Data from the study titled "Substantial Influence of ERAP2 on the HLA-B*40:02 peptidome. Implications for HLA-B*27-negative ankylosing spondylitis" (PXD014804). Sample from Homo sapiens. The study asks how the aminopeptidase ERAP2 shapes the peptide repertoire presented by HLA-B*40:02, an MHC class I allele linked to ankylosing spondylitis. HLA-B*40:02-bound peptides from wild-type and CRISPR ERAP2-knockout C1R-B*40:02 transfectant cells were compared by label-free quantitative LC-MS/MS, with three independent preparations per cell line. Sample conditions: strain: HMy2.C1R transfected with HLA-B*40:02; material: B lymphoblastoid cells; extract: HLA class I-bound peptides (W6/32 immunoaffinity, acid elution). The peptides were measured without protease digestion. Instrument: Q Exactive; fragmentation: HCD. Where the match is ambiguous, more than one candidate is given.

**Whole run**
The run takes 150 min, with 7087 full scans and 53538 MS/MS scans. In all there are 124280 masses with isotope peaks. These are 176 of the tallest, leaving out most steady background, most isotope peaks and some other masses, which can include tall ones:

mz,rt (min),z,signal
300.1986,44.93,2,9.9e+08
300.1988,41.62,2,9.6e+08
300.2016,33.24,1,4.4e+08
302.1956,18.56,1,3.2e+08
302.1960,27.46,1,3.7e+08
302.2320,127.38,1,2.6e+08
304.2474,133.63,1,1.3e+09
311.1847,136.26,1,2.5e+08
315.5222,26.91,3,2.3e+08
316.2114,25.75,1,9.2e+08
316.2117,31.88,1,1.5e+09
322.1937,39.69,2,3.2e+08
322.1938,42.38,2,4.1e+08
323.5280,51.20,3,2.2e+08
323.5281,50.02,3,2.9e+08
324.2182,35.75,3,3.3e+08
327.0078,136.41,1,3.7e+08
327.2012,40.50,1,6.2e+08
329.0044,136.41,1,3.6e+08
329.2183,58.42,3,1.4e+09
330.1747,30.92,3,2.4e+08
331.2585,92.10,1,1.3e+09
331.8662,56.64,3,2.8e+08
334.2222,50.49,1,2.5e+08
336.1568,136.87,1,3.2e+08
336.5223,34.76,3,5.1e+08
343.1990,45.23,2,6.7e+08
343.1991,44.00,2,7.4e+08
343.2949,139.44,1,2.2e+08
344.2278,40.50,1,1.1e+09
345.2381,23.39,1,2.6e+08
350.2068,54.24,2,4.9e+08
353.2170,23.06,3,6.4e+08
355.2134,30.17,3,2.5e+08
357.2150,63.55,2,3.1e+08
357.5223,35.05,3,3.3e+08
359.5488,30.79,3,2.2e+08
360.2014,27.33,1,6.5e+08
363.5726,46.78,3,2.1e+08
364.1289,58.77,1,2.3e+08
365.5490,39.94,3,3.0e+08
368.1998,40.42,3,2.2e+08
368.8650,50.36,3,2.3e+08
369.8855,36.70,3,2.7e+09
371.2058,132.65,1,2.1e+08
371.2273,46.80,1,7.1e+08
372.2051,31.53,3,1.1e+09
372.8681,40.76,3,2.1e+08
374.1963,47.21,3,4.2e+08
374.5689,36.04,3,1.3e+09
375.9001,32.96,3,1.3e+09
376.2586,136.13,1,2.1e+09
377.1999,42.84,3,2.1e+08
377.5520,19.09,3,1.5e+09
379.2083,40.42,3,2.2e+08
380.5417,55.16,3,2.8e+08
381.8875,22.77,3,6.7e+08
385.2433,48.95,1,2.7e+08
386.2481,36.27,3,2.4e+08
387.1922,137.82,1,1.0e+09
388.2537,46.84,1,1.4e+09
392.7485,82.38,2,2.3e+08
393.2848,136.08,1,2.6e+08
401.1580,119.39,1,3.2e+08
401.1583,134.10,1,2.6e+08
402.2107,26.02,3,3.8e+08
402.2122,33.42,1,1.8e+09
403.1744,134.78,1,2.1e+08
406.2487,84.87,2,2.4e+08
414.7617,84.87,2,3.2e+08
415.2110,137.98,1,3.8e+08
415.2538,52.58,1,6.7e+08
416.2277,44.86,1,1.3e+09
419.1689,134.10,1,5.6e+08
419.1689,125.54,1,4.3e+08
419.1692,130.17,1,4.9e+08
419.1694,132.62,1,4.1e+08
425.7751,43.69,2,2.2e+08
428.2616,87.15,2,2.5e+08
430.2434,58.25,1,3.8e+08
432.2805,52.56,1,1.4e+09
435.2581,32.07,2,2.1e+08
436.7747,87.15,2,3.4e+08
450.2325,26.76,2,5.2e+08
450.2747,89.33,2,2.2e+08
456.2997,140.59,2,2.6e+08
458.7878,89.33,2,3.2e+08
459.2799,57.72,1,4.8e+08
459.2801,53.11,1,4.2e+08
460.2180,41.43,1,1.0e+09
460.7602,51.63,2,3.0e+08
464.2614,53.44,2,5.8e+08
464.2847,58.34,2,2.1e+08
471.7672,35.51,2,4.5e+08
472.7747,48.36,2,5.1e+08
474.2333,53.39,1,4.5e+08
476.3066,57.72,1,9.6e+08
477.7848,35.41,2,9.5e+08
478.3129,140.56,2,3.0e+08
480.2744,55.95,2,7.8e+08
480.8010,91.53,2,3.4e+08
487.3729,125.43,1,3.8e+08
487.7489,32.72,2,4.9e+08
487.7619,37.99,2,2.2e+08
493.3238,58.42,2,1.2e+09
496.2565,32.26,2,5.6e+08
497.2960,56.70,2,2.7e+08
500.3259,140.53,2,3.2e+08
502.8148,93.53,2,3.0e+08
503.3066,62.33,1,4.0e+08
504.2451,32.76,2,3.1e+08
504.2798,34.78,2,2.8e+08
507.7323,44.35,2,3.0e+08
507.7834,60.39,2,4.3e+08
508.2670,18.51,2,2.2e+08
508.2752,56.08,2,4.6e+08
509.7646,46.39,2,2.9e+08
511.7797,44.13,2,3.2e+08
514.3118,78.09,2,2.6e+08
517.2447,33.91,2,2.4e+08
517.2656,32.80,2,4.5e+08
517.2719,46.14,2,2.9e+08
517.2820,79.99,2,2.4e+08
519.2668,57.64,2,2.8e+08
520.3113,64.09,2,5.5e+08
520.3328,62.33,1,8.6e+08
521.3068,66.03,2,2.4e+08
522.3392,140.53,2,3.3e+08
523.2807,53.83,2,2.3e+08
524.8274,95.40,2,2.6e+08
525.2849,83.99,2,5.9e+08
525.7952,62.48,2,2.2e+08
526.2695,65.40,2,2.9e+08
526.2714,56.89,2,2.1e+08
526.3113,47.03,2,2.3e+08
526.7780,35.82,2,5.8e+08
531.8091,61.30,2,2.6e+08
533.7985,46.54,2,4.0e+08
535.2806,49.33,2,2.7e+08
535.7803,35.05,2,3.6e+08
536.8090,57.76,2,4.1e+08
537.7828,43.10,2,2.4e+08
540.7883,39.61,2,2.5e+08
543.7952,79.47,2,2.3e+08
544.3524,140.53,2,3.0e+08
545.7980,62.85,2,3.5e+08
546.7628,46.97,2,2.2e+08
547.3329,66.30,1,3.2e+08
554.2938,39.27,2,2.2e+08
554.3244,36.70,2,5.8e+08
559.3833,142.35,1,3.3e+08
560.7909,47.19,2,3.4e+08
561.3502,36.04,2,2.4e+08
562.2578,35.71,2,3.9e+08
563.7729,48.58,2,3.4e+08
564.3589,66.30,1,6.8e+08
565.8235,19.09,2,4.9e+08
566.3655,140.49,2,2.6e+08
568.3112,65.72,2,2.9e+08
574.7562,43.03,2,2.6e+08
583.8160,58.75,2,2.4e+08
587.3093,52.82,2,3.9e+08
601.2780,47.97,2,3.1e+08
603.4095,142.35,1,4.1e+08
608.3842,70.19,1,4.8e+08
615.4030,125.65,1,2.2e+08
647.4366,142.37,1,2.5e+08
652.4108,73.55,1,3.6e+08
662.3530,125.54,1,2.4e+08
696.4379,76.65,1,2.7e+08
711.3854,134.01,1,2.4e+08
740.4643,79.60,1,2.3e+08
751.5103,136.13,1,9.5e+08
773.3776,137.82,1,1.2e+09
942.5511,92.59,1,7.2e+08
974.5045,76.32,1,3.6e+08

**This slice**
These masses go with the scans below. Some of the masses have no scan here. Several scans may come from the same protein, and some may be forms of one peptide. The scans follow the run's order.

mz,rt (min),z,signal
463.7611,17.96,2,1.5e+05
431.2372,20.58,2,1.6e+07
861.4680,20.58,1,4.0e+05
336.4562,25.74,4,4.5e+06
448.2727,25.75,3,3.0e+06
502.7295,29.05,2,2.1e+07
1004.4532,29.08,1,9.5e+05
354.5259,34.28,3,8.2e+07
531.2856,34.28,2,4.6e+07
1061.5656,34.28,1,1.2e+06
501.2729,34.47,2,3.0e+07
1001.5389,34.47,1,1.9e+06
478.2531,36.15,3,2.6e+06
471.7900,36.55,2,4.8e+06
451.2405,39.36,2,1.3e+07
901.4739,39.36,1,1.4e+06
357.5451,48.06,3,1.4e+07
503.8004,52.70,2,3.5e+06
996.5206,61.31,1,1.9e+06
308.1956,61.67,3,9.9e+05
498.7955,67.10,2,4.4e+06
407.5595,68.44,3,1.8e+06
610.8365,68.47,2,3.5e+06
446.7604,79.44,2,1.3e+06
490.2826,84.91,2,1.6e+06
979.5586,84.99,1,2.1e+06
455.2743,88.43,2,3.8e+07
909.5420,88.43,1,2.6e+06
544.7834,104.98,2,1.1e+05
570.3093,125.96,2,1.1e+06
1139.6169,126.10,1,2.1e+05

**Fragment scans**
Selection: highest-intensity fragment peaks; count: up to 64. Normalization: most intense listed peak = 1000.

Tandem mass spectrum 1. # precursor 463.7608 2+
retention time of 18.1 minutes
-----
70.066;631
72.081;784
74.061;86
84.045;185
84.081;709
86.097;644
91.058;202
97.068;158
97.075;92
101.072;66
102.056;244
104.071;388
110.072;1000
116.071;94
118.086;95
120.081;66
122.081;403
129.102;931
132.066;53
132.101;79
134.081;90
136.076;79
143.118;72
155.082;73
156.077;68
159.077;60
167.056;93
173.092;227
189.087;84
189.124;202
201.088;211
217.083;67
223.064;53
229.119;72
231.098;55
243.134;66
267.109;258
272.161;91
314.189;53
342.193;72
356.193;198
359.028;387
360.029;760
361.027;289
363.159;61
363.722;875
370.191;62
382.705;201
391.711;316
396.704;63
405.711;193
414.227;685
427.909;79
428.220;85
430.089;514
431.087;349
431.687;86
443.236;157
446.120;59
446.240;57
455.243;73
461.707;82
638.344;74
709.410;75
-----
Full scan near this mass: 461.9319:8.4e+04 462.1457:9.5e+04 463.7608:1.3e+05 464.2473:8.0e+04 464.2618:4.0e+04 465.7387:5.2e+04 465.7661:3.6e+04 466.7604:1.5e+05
Annotated peaks: no ion series assigned
Suggested sequence: unassigned

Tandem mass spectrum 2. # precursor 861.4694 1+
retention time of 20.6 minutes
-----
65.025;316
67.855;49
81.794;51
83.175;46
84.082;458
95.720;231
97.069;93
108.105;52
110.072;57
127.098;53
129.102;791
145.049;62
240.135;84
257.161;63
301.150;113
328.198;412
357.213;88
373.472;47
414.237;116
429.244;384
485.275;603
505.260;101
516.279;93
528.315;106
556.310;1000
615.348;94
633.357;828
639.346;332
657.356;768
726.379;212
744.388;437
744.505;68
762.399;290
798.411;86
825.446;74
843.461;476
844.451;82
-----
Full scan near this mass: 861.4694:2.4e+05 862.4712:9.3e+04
Annotated peaks:
505.260,y6
633.357,y7 +K
762.399,y8 +E
357.213,b3 +VEK
414.237,b4 +G
485.275,b5 +A
556.310,b6 +A
657.356,b7 +T
744.388,b8 +S
615.348,y7-H2O
639.346,b7-H2O
726.379,b8-H2O
528.315,a6
843.461,precursor-H2O
257.161,int KGA
301.150,int GAAT
328.198,int KGAA
84.082,K-NH3 immonium
Suggested sequence: VEKGAATSV 99%

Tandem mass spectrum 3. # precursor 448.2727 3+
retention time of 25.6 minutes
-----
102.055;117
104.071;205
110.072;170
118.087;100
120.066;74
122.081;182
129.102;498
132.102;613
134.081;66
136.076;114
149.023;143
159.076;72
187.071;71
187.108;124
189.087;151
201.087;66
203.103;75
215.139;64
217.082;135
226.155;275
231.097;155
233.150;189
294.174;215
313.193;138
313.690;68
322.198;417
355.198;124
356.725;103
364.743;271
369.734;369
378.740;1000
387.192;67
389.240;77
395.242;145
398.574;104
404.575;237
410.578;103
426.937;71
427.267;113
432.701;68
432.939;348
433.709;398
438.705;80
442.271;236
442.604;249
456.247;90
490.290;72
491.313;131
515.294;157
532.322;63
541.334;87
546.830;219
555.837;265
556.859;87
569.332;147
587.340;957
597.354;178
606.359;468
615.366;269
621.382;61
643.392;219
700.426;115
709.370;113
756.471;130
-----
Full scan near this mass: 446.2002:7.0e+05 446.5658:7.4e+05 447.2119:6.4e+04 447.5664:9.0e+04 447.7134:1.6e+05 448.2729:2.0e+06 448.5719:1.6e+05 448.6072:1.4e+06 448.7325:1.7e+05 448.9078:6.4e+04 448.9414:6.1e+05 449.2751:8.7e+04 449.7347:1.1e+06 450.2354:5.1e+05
Annotated peaks:
132.102,y1 +L
233.150,y2 +T
490.290,y4 +KE
587.340,y5 +P
294.174,y5++
700.426,y6 +L
556.859,y9++ +RKK
621.382,y10++ +E
231.097,b2 +TE
515.294,b4 +RK
643.392,b5 +K
322.198,b5++
756.471,b6 +L
378.740,b6++
427.267,b7++ +P
491.313,b8++ +K
555.837,b9++ +E
606.359,b10++ +T
215.139,y2-H2O
569.332,y5-H2O
313.193,b5-H2O++
369.734,b6-H2O++
546.830,b9-H2O++
597.354,b10-H2O++
203.103,a2
442.271,precursor-H2O+++
226.155,int PK
355.198,int PKE
456.247,int PKET
102.055,E immonium
442.604,precursor-H2O+++ 13C
Suggested sequence: TERKKLPKETL 99%

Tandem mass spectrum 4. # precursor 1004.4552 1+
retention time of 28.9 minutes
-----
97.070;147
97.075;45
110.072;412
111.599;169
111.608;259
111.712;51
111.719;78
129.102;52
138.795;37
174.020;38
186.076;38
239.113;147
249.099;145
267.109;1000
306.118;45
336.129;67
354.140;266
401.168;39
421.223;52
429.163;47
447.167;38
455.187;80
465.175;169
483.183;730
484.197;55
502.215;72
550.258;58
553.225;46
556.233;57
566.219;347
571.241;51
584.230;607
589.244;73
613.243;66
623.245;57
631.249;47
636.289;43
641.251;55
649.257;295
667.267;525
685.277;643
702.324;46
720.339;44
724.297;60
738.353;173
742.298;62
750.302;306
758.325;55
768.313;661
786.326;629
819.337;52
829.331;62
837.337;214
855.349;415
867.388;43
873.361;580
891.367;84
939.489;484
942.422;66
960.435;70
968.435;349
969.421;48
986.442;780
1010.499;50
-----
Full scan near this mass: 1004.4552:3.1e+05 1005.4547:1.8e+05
Annotated peaks:
738.353,y7
867.388,y8 +E
267.109,b2 +HE
354.140,b3 +S
483.183,b4 +E
584.230,b5 +T
685.277,b6 +T
786.326,b7 +T
873.361,b8 +S
720.339,y7-H2O
465.175,b4-H2O
566.219,b5-H2O
667.267,b6-H2O
768.313,b7-H2O
855.349,b8-H2O
239.113,a2
455.187,a4
556.233,a5
986.442,precursor-H2O
110.072,H immonium
Suggested sequence: HESETTTSL 99%

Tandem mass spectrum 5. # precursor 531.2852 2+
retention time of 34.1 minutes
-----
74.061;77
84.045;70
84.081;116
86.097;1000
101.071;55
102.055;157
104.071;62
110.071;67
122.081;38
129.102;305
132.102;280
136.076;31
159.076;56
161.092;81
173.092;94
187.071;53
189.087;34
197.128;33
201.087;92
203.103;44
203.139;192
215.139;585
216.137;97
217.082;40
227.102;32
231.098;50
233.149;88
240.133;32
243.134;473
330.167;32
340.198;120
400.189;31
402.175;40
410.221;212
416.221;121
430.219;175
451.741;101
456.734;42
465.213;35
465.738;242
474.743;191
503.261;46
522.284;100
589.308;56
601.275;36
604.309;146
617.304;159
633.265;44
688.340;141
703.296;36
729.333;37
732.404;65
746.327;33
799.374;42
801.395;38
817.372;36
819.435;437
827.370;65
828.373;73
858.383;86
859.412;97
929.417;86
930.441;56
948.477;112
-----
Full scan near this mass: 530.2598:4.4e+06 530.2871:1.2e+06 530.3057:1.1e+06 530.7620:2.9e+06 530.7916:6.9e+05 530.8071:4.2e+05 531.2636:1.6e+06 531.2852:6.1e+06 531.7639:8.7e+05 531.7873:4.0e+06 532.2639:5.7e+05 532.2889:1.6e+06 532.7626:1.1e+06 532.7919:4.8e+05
Annotated peaks:
132.102,y1 +L
203.139,y2 +A
340.198,y3 +H
503.261,y4 +Y
604.309,y5 +T
732.404,y6 +K
819.435,y7 +S
410.221,y7++
948.477,y8 +E
474.743,y8++
243.134,b2 +LE
330.167,b3 +S
430.219,b7++
465.738,b8++ +A
456.734,b8-H2O++
215.139,a2
522.284,precursor-H2O++
189.087,int ES-CO
217.082,int ES
402.175,int TYH
74.061,T immonium
84.045,E-H2O immonium
84.081,K-NH3 immonium
86.097,L/I immonium
102.055,E immonium
110.071,H immonium
136.076,Y immonium
Suggested sequence: LESKTYHAL 99%

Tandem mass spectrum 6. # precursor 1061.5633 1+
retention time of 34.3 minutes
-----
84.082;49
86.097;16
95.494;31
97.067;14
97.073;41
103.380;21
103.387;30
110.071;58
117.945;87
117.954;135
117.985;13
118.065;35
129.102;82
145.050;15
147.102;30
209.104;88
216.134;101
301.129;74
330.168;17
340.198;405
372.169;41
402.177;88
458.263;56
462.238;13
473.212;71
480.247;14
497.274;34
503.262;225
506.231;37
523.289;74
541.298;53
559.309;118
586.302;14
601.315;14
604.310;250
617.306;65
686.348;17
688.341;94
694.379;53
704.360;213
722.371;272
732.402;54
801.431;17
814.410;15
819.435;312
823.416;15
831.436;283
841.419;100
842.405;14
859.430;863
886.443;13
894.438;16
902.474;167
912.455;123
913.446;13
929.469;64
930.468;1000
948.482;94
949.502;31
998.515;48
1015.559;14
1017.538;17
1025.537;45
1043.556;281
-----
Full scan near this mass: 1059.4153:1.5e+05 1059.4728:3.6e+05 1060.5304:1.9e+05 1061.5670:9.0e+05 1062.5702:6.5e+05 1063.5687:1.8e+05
The same neutral mass as scan 5, at another charge and at about the same time. Shared peaks include scan 5's b3, y3, y4, y5, y6, y7 and y8.
Annotated peaks:
340.198,y3 +HAL
503.262,y4 +Y
604.310,y5 +T
732.402,y6 +K
819.435,y7 +S
948.482,y8 +E
330.168,b3 +LES
458.263,b4 +K
559.309,b5 +T
722.371,b6 +Y
859.430,b7 +H
930.468,b8 +A
586.302,y5-H2O
801.431,y7-H2O
541.298,b5-H2O
704.360,b6-H2O
841.419,b7-H2O
842.405,b7-NH3
912.455,b8-H2O
913.446,b8-NH3
694.379,a6
831.436,a7
902.474,a8
1043.556,precursor-H2O
209.104,int HA
216.134,int SK
301.129,int YH
372.169,int YHA
402.177,int TYH
473.212,int TYHA
480.247,int SKTY
84.082,K-NH3 immonium
86.097,L/I immonium
110.071,H immonium
Suggested sequence: LESKTYHAL 99%

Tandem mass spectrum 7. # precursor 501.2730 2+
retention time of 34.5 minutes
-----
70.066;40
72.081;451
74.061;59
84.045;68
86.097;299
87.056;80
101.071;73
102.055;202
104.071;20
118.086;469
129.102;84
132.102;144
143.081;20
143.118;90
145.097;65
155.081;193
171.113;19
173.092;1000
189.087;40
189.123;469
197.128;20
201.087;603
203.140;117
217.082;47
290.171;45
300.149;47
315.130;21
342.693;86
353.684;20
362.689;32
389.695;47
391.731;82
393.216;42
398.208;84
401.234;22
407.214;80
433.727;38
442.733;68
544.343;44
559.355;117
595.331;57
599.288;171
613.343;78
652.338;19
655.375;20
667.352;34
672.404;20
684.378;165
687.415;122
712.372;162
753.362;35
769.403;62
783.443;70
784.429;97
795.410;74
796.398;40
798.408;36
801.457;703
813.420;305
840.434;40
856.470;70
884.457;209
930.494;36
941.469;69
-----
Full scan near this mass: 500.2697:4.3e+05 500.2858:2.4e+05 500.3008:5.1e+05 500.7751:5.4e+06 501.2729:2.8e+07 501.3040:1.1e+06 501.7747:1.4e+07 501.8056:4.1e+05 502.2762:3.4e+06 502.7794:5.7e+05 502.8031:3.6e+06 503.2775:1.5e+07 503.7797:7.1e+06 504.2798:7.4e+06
Annotated peaks:
118.086,y1 +V
189.123,y2 +A
290.171,y3 +T
559.355,y5 +RI
687.415,y6 +Q
801.457,y7 +N
401.234,y7++
930.494,y8 +E
201.087,b2 +AE
315.130,b3 +N
599.288,b5 +QR
300.149,b5++
712.372,b6 +I
813.420,b7 +T
407.214,b7++
884.457,b8 +A
442.733,b8++
171.113,y2-H2O
783.443,y7-H2O
784.429,y7-NH3
795.410,b7-H2O
796.398,b7-NH3
398.208,b7-H2O++
433.727,b8-H2O++
173.092,a2
684.378,a6
72.081,V immonium
74.061,T immonium
84.045,E-H2O immonium
86.097,L/I immonium
87.056,N immonium
101.071,Q immonium
102.055,E immonium
Suggested sequence: AENQRITAV 99%

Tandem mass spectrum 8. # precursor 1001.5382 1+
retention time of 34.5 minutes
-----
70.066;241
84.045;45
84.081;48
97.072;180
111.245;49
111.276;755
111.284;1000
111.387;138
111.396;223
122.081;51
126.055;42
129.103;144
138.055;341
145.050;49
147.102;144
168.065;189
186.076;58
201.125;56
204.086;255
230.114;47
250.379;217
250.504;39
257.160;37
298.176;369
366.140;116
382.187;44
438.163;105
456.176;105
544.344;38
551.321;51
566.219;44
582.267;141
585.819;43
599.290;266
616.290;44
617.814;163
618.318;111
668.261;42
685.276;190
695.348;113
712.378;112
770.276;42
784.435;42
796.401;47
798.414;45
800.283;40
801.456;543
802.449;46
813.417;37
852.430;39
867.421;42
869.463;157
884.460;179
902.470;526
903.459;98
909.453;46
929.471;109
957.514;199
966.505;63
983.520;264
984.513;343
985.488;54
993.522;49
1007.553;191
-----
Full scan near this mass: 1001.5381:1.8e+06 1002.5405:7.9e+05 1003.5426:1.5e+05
Same neutral mass as scan 7, in a different charge state and at about the same time. Shared peaks include scan 7's b5, b6, b7, b8 and y7.
Annotated peaks:
801.456,y7
599.290,b5
712.378,b6 +I
813.417,b7 +T
884.460,b8 +A
784.435,y7-NH3
582.267,b5-NH3
695.348,b6-NH3
796.401,b7-NH3
867.421,b8-NH3
983.520,precursor-H2O
984.513,precursor-NH3
84.045,E-H2O immonium
Suggested sequence: AENQRITAV 98%

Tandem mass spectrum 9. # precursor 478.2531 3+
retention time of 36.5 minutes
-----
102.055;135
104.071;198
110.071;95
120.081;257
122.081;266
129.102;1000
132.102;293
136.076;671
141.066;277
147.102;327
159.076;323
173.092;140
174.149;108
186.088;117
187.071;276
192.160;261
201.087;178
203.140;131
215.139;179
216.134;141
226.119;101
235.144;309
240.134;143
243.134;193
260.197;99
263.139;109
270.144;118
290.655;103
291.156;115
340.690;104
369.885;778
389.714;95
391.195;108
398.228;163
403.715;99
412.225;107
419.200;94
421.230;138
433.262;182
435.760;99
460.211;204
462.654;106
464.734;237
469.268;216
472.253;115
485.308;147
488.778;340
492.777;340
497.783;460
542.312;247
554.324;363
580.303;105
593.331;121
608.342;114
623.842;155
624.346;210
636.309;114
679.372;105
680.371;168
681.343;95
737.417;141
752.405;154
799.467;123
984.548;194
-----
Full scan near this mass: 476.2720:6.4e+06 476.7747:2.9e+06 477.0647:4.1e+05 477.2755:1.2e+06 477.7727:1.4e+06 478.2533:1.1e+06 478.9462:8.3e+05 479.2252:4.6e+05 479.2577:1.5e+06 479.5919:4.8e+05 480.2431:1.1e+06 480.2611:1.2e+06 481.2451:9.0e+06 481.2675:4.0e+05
Annotated peaks:
132.102,y1 +L
260.197,y2 +K
485.308,y4 +PQ
799.467,y7 +EGK
984.548,y9 +GQ
492.777,y9++
542.312,y10++ +V
623.842,y11++ +Y
187.071,b2 +GE
159.076,a2
472.253,precursor-H2O+++
102.055,E immonium
136.076,Y immonium
624.346,y11++ 13C
Suggested sequence: GEYVGQEGKPQKL 99%

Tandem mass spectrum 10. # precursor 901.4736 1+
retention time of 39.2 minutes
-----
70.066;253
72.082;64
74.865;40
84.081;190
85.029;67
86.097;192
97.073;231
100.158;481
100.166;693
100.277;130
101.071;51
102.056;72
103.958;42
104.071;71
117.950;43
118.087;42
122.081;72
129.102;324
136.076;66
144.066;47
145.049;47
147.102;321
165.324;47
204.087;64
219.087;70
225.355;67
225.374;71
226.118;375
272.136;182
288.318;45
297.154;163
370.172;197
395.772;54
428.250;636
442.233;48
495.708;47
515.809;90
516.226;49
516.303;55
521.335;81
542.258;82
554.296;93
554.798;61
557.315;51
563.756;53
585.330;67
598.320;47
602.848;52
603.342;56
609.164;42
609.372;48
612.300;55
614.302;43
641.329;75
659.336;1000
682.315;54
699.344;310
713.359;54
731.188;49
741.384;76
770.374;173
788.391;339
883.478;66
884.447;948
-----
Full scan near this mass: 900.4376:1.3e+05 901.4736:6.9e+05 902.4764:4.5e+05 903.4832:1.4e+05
Annotated peaks:
118.087,y1 +V
659.336,y6
788.391,y7 +E
442.233,b4
598.320,b5 +R
713.359,b6 +D
641.329,y6-H2O
770.374,y7-H2O
883.478,precursor-H2O
884.447,precursor-NH3
72.082,V immonium
86.097,L/I immonium
101.071,Q immonium
102.056,E immonium
Suggested sequence: LEAQRDAV 90%

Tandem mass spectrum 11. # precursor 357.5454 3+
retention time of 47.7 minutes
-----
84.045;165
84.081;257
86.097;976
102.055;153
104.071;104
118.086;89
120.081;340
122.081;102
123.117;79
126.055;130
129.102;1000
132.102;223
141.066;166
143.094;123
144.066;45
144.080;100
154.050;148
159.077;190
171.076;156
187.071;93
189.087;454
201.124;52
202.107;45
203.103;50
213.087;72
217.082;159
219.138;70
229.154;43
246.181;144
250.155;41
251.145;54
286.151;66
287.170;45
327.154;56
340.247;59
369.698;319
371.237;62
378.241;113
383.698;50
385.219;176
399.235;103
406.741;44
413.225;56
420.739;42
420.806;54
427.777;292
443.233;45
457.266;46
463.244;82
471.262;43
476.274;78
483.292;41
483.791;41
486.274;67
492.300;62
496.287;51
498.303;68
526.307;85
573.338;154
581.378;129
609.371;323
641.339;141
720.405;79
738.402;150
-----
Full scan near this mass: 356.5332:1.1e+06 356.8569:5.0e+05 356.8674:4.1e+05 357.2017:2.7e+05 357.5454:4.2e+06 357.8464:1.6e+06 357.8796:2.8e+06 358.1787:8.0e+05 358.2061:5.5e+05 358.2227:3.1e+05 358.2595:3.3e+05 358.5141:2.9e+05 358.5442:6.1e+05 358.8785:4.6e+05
Annotated peaks:
118.086,y1 +V
246.181,y2 +K
371.237,y6++
427.777,y7++ +L
492.300,y8++ +E
217.082,b2 +SE
486.274,b4 +LR
413.225,b7++ +EPL
229.154,y2-NH3
483.292,y8-H2O++
483.791,y8-NH3++
189.087,a2
399.235,int ELR
496.287,int LREP
84.045,E-H2O immonium
84.081,K-NH3 immonium
86.097,L/I immonium
102.055,E immonium
Suggested sequence: SELREPLKV 99%

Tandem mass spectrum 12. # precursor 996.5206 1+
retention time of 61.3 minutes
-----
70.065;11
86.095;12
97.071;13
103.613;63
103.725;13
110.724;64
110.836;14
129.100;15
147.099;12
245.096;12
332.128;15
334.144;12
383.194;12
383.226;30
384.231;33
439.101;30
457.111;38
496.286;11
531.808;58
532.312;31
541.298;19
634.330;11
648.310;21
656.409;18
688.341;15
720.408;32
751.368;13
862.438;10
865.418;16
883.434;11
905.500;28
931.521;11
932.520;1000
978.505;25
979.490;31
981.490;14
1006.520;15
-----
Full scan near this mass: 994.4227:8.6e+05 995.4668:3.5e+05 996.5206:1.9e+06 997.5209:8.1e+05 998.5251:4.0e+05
Annotated peaks:
720.408,y6
865.418,b7
656.409,y6-CH4SO
688.341,b6-CH4SO
932.520,precursor-CH4SO
978.505,precursor-H2O
979.490,precursor-NH3
86.095,L/I immonium
Suggested sequence: FETAM(ox)RLL 90%

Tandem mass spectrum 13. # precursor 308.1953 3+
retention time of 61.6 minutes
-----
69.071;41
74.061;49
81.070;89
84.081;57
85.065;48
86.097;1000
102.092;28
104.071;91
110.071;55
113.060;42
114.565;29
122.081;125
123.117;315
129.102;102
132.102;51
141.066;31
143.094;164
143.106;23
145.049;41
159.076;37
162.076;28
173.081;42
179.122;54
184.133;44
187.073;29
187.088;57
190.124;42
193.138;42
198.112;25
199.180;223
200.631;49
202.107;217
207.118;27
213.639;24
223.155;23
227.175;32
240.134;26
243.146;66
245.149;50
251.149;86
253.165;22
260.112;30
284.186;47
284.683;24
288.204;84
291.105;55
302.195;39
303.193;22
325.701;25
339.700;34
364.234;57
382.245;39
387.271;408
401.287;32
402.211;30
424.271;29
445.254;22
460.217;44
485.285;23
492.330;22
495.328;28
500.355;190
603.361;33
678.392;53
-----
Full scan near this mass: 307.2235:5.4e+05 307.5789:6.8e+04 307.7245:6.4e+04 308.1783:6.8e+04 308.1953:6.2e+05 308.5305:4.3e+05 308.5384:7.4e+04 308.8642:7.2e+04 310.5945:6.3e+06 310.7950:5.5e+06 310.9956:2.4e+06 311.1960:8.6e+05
Annotated peaks:
132.102,y1 +L
382.245,y3 +HI
495.328,y4 +L
187.073,b2 +GE
678.392,b6
339.700,b6++
227.175,y2-H2O
364.234,y3-H2O
424.271,y7-H2O++
159.076,a2
302.195,precursor-H2O+++
492.330,int KILH
84.081,K-NH3 immonium
86.097,L/I immonium
110.071,H immonium
Suggested sequence: GEKILHIL 75%; or KDLAIHIL 20%
Different peptides fit this precursor.

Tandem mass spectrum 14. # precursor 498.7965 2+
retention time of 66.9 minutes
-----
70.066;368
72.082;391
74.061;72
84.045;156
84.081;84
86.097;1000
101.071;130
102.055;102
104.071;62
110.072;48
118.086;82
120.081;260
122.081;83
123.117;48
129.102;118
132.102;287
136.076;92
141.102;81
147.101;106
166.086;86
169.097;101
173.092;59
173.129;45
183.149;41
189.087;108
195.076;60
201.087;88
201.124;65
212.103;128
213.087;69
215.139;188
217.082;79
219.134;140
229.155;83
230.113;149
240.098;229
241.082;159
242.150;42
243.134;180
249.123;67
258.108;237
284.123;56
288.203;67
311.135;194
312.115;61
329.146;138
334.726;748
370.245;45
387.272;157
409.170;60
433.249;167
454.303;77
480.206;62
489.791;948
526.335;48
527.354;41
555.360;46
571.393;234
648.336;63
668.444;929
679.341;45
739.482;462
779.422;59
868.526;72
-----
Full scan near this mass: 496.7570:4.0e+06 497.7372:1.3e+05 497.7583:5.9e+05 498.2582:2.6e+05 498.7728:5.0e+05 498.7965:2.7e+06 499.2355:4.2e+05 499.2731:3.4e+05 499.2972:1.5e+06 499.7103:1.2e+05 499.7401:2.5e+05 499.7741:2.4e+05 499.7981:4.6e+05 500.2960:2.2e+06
Annotated peaks:
132.102,y1 +L
288.203,y2 +R
387.272,y3 +V
571.393,y5 +AL
668.444,y6 +P
334.726,y6++
739.482,y7 +A
370.245,y7++
868.526,y8 +E
258.108,b2 +QE
329.146,b3 +A
433.249,b8++
240.098,b2-H2O
241.082,b2-NH3
311.135,b3-H2O
312.115,b3-NH3
409.170,b4-NH3
480.206,b5-NH3
101.071,a1
230.113,a2
489.791,precursor-H2O++
141.102,int AP-CO
169.097,int AP
173.092,int EA-CO
201.087,int EA
70.066,P immonium
72.082,V immonium
84.045,E-H2O immonium
86.097,L/I immonium
102.055,E immonium
Suggested sequence: QEAPALVRL 99%

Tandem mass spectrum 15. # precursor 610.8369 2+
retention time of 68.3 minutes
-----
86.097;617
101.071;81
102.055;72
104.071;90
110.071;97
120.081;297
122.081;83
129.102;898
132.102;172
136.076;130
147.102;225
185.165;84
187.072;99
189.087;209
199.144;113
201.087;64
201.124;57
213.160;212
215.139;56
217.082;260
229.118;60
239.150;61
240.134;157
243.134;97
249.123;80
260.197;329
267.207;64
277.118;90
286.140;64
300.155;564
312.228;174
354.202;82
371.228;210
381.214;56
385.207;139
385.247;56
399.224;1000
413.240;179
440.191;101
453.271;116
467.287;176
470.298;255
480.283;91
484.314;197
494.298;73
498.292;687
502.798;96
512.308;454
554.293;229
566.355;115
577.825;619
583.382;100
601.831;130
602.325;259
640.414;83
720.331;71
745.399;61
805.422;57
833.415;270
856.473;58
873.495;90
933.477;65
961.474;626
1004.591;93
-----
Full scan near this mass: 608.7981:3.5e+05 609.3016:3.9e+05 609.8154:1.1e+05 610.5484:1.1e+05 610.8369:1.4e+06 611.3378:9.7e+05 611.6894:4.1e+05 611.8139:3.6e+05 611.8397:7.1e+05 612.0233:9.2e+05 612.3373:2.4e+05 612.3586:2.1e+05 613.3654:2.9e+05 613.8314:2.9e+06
Annotated peaks:
132.102,y1 +L
260.197,y2 +K
1004.591,y8
502.798,y8++
217.082,b2 +SE
720.331,b6
833.415,b7 +L
961.474,b8 +Q
371.228,y3-NH3
484.314,y4-NH3
189.087,a2
805.422,a7
933.477,a8
601.831,precursor-H2O++
602.325,precursor-NH3++
86.097,L/I immonium
101.071,Q immonium
102.055,E immonium
120.081,F immonium
Suggested sequence: SEFERALQKL 99%

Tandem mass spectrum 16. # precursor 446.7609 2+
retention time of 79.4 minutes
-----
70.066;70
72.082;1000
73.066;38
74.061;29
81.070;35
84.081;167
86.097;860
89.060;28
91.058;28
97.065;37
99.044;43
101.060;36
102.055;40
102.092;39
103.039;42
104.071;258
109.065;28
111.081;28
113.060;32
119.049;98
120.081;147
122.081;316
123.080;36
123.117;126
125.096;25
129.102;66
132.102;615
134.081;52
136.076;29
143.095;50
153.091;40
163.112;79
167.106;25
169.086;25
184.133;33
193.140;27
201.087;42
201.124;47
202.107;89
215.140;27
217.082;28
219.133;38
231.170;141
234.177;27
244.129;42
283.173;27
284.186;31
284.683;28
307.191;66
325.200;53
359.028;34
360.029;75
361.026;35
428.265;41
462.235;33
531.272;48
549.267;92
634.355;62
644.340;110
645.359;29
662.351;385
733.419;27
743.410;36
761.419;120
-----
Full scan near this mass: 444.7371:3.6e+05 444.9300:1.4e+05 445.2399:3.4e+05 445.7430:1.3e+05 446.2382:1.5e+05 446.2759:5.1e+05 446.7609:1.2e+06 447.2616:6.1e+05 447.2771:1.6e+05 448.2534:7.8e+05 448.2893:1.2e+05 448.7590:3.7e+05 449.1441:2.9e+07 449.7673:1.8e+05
Annotated peaks:
132.102,y1 +L
231.170,y2 +V
244.129,b2 +KD
462.235,b4 +FA
549.267,b5 +S
662.351,b6 +I
761.419,b7 +V
644.340,b6-H2O
743.410,b7-H2O
634.355,a6
733.419,a7
201.124,int SI
72.082,V immonium
84.081,K-NH3 immonium
86.097,L/I immonium
120.081,F immonium
Suggested sequence: KDFASIVL 85%

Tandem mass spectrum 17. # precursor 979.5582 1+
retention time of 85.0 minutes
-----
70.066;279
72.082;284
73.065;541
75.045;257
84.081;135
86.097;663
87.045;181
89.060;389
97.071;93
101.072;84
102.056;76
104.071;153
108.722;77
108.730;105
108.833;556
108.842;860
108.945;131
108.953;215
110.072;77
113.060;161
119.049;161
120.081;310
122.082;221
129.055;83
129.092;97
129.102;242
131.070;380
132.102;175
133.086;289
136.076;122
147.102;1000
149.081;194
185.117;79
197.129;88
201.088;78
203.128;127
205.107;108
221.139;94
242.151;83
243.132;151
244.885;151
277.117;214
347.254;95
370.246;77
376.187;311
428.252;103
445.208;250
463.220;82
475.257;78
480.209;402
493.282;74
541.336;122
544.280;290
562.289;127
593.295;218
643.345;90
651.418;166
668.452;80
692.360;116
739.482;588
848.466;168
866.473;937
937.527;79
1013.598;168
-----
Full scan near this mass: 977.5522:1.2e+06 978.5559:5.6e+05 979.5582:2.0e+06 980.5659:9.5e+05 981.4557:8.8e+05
Compared with scan 14, the neutral mass is about 17.03 Da lighter. Recurring here: that scan's y1, y6 and y7.
Annotated peaks:
132.102,y1 +L
668.452,y6
739.482,y7 +A
480.209,b5
593.295,b6 +L
692.360,b7 +V
848.466,b8 +R
651.418,y6-NH3
70.066,P immonium
72.082,V immonium
86.097,L/I immonium
101.072,Q immonium
102.056,E immonium
Suggested sequence: (pyro)-QEAPALVRL 98%

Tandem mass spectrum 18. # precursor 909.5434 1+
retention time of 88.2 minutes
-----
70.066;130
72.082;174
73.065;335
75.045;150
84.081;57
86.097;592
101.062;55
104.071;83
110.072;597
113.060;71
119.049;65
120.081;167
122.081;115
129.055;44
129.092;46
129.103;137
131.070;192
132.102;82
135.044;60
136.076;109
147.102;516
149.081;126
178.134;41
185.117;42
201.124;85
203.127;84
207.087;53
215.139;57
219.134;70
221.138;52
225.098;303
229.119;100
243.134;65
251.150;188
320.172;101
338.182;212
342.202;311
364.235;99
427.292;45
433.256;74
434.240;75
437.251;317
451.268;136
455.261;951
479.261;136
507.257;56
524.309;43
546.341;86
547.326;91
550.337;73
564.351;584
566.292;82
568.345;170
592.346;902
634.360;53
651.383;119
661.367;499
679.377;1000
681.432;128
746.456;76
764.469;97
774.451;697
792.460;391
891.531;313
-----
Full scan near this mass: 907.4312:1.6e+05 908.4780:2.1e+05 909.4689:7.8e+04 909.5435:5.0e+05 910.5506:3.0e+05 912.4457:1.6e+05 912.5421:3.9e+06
Annotated peaks:
455.261,y4
568.345,y5 +L
681.432,y6 +I
229.119,b2 +ID
342.202,b3 +I
592.346,b5 +LH
679.377,b6 +S
792.460,b7 +I
437.251,y4-H2O
550.337,y5-H2O
661.367,b6-H2O
774.451,b7-H2O
201.124,a2
564.351,a5
651.383,a6
764.469,a7
891.531,precursor-H2O
207.087,int HS-H2O
225.098,int HS
251.150,int LH
320.172,int LHS-H2O
338.182,int LHS
364.235,int ILH
451.268,int ILHS
479.261,int DILH
72.082,V immonium
86.097,L/I immonium
110.072,H immonium
Suggested sequence: IDILHSIV 99%

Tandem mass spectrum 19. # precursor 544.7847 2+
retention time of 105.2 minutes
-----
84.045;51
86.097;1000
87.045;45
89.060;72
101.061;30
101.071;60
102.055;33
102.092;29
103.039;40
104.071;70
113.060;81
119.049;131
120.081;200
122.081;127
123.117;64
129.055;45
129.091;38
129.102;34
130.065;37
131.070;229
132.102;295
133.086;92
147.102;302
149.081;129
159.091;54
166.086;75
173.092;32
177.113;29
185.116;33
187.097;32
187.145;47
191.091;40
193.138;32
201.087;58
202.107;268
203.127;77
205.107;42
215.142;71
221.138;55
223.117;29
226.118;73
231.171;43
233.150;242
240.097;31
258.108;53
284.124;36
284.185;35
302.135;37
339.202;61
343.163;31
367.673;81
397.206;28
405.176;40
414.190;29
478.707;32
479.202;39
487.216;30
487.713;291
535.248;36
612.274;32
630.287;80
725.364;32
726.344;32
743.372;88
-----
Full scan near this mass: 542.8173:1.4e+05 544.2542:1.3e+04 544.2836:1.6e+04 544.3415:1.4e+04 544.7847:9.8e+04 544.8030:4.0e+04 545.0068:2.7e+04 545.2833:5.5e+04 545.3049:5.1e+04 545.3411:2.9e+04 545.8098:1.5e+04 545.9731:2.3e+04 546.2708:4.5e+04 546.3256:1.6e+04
Annotated peaks:
132.102,y1 +L
231.171,y2 +V
201.087,b2 +AE
302.135,b3 +T
284.124,b3-H2O
397.206,b4-H2O
173.092,a2
84.045,E-H2O immonium
86.097,L/I immonium
101.071,Q immonium
102.055,E immonium
159.091,W immonium
Suggested sequence: AETLWEQVL 90%

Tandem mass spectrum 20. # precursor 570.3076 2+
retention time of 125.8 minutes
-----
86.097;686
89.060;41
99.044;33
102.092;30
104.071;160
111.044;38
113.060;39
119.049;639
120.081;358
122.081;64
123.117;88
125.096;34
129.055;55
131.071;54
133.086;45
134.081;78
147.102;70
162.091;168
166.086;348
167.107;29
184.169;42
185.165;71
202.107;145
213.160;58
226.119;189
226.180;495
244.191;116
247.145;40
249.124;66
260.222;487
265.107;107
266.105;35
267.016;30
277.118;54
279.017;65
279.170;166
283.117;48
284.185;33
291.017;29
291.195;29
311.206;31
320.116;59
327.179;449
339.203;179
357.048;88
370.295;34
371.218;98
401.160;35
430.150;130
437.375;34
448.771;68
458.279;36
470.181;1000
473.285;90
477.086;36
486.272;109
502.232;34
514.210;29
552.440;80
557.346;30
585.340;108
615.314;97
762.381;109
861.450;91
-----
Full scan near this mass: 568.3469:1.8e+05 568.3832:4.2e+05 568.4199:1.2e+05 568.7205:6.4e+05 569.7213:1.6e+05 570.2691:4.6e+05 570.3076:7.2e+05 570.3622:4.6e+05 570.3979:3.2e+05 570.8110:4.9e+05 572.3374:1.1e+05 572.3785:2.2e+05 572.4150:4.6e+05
Annotated peaks:
166.086,y1 +F
279.170,y2 +I
277.118,b2 +FE
502.232,b4 +PQ
615.314,b5 +I
762.381,b6 +F
861.450,b7 +V
249.124,a2
339.203,int PQI
486.272,int PQIF
585.340,int PQIFV
86.097,L/I immonium
120.081,F immonium
Suggested sequence: FEPQIFVIF 90%

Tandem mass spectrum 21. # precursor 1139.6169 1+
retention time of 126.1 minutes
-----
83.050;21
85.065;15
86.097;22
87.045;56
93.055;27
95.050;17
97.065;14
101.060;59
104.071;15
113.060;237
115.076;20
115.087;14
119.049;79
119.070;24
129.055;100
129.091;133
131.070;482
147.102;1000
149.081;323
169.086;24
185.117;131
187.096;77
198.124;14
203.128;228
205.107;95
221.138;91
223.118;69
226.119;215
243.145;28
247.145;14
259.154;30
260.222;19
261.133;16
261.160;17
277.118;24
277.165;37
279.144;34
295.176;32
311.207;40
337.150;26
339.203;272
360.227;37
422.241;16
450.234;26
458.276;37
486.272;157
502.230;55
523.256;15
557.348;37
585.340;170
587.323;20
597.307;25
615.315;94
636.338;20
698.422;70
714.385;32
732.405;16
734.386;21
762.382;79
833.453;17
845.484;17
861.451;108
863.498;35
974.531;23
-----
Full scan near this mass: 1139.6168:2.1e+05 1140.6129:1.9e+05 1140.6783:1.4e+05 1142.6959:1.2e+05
The same neutral mass as scan 20, in a different charge state and at about the same time. Shared peaks include scan 20's b2, b4, b5, b6 and b7.
Annotated peaks:
863.498,y7
277.118,b2 +FE
502.230,b4 +PQ
615.315,b5 +I
762.382,b6 +F
861.451,b7 +V
974.531,b8 +I
261.160,y2-H2O
360.227,y3-H2O
597.307,b5-H2O
587.323,a5
734.386,a6
833.453,a7
86.097,L/I immonium
Suggested sequence: FEPQIFVIF 90%

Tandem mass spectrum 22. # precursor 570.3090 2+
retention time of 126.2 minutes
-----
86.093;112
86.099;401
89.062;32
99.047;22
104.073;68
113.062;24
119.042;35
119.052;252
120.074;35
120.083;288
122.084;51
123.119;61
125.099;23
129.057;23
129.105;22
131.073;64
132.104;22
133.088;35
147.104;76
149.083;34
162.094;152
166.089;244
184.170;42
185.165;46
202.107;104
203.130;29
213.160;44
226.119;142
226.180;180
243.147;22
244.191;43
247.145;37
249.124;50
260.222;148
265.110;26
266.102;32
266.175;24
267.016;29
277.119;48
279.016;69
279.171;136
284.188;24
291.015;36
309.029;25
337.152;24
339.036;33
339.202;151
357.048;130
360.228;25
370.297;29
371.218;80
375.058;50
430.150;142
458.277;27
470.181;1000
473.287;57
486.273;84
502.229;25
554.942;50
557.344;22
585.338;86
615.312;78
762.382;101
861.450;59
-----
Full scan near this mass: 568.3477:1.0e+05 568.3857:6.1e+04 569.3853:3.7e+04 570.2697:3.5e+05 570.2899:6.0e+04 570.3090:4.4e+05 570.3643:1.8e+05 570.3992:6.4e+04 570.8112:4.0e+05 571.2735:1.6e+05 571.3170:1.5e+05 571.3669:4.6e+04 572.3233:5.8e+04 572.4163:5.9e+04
Same precursor as scan 20 and at about the same time. Recurring here: that scan's b2, b4, b5, b6, b7, y1 and y2.
Annotated peaks:
166.089,y1 +F
279.171,y2 +I
277.119,b2 +FE
502.229,b4 +PQ
615.312,b5 +I
762.382,b6 +F
861.450,b7 +V
360.228,y3-H2O
249.124,a2
339.202,int PQI
486.273,int PQIF
585.338,int PQIFV
120.083,F immonium
Suggested sequence: FEPQIFVIF 99%

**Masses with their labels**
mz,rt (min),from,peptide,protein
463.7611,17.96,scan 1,unassigned,-
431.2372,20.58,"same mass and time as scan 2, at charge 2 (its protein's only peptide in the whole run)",VEKGAATSV,CMAS (rests on one peptide)
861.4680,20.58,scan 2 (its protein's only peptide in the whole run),VEKGAATSV,CMAS (rests on one peptide)
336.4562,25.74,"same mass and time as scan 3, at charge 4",TERKKLPKETL,COPA
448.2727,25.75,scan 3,TERKKLPKETL,COPA
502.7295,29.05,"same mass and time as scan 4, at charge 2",HESETTTSL,SSBP1
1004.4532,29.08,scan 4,HESETTTSL,SSBP1
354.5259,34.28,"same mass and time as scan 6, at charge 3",LESKTYHAL,PSMD11
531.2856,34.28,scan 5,LESKTYHAL,PSMD11
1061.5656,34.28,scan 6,LESKTYHAL,PSMD11
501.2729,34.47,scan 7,AENQRITAV,CSTF3
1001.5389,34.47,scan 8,AENQRITAV,CSTF3
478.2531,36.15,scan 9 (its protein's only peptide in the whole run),GEYVGQEGKPQKL,GON7 (rests on one peptide)
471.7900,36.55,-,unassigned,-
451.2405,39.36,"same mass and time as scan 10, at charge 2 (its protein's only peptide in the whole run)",LEAQRDAV,AKAP6 (rests on one peptide)
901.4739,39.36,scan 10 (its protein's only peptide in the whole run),LEAQRDAV,AKAP6 (rests on one peptide)
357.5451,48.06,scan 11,SELREPLKV,AP5B1
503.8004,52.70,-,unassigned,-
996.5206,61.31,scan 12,FETAM(ox)RLL,COPA
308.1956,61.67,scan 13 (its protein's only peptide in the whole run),GEKILHIL (uncertain),"ACTR10, if the peptide is right (rests on one peptide)"
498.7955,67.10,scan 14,QEAPALVRL,AP5B1
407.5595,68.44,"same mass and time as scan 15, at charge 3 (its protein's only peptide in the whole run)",SEFERALQKL,GUCD1 (rests on one peptide)
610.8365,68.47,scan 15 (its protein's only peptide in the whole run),SEFERALQKL,GUCD1 (rests on one peptide)
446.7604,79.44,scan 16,KDFASIVL,DDX12P (or a close relative)
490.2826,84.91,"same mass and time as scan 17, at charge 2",(pyro)-QEAPALVRL,AP5B1
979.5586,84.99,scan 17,(pyro)-QEAPALVRL,AP5B1
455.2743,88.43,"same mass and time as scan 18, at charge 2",IDILHSIV,PSMD11
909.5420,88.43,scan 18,IDILHSIV,PSMD11
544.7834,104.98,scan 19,AETLWEQVL,ATL2
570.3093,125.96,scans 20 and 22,FEPQIFVIF,TIPARP
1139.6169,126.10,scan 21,FEPQIFVIF,TIPARP

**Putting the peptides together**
- Scans 3 and 12: 2 peptides of Coatomer subunit alpha (COPA, P53621). These scans cover residues 936-943 and 1068-1078 of its 1224 residues.
- Scans 5, 6 and 18: 2 peptides of 26S proteasome non-ATPase regulatory subunit 11 (PSMD11, O00231). These scans cover residues 24-31 and 172-180 of its 422 residues.
- Scans 11, 14 and 17: 2 peptides of AP-5 complex subunit beta-1 (AP5B1, Q2VPB7). These scans cover residues 513-521 and 658-666 of its 878 residues.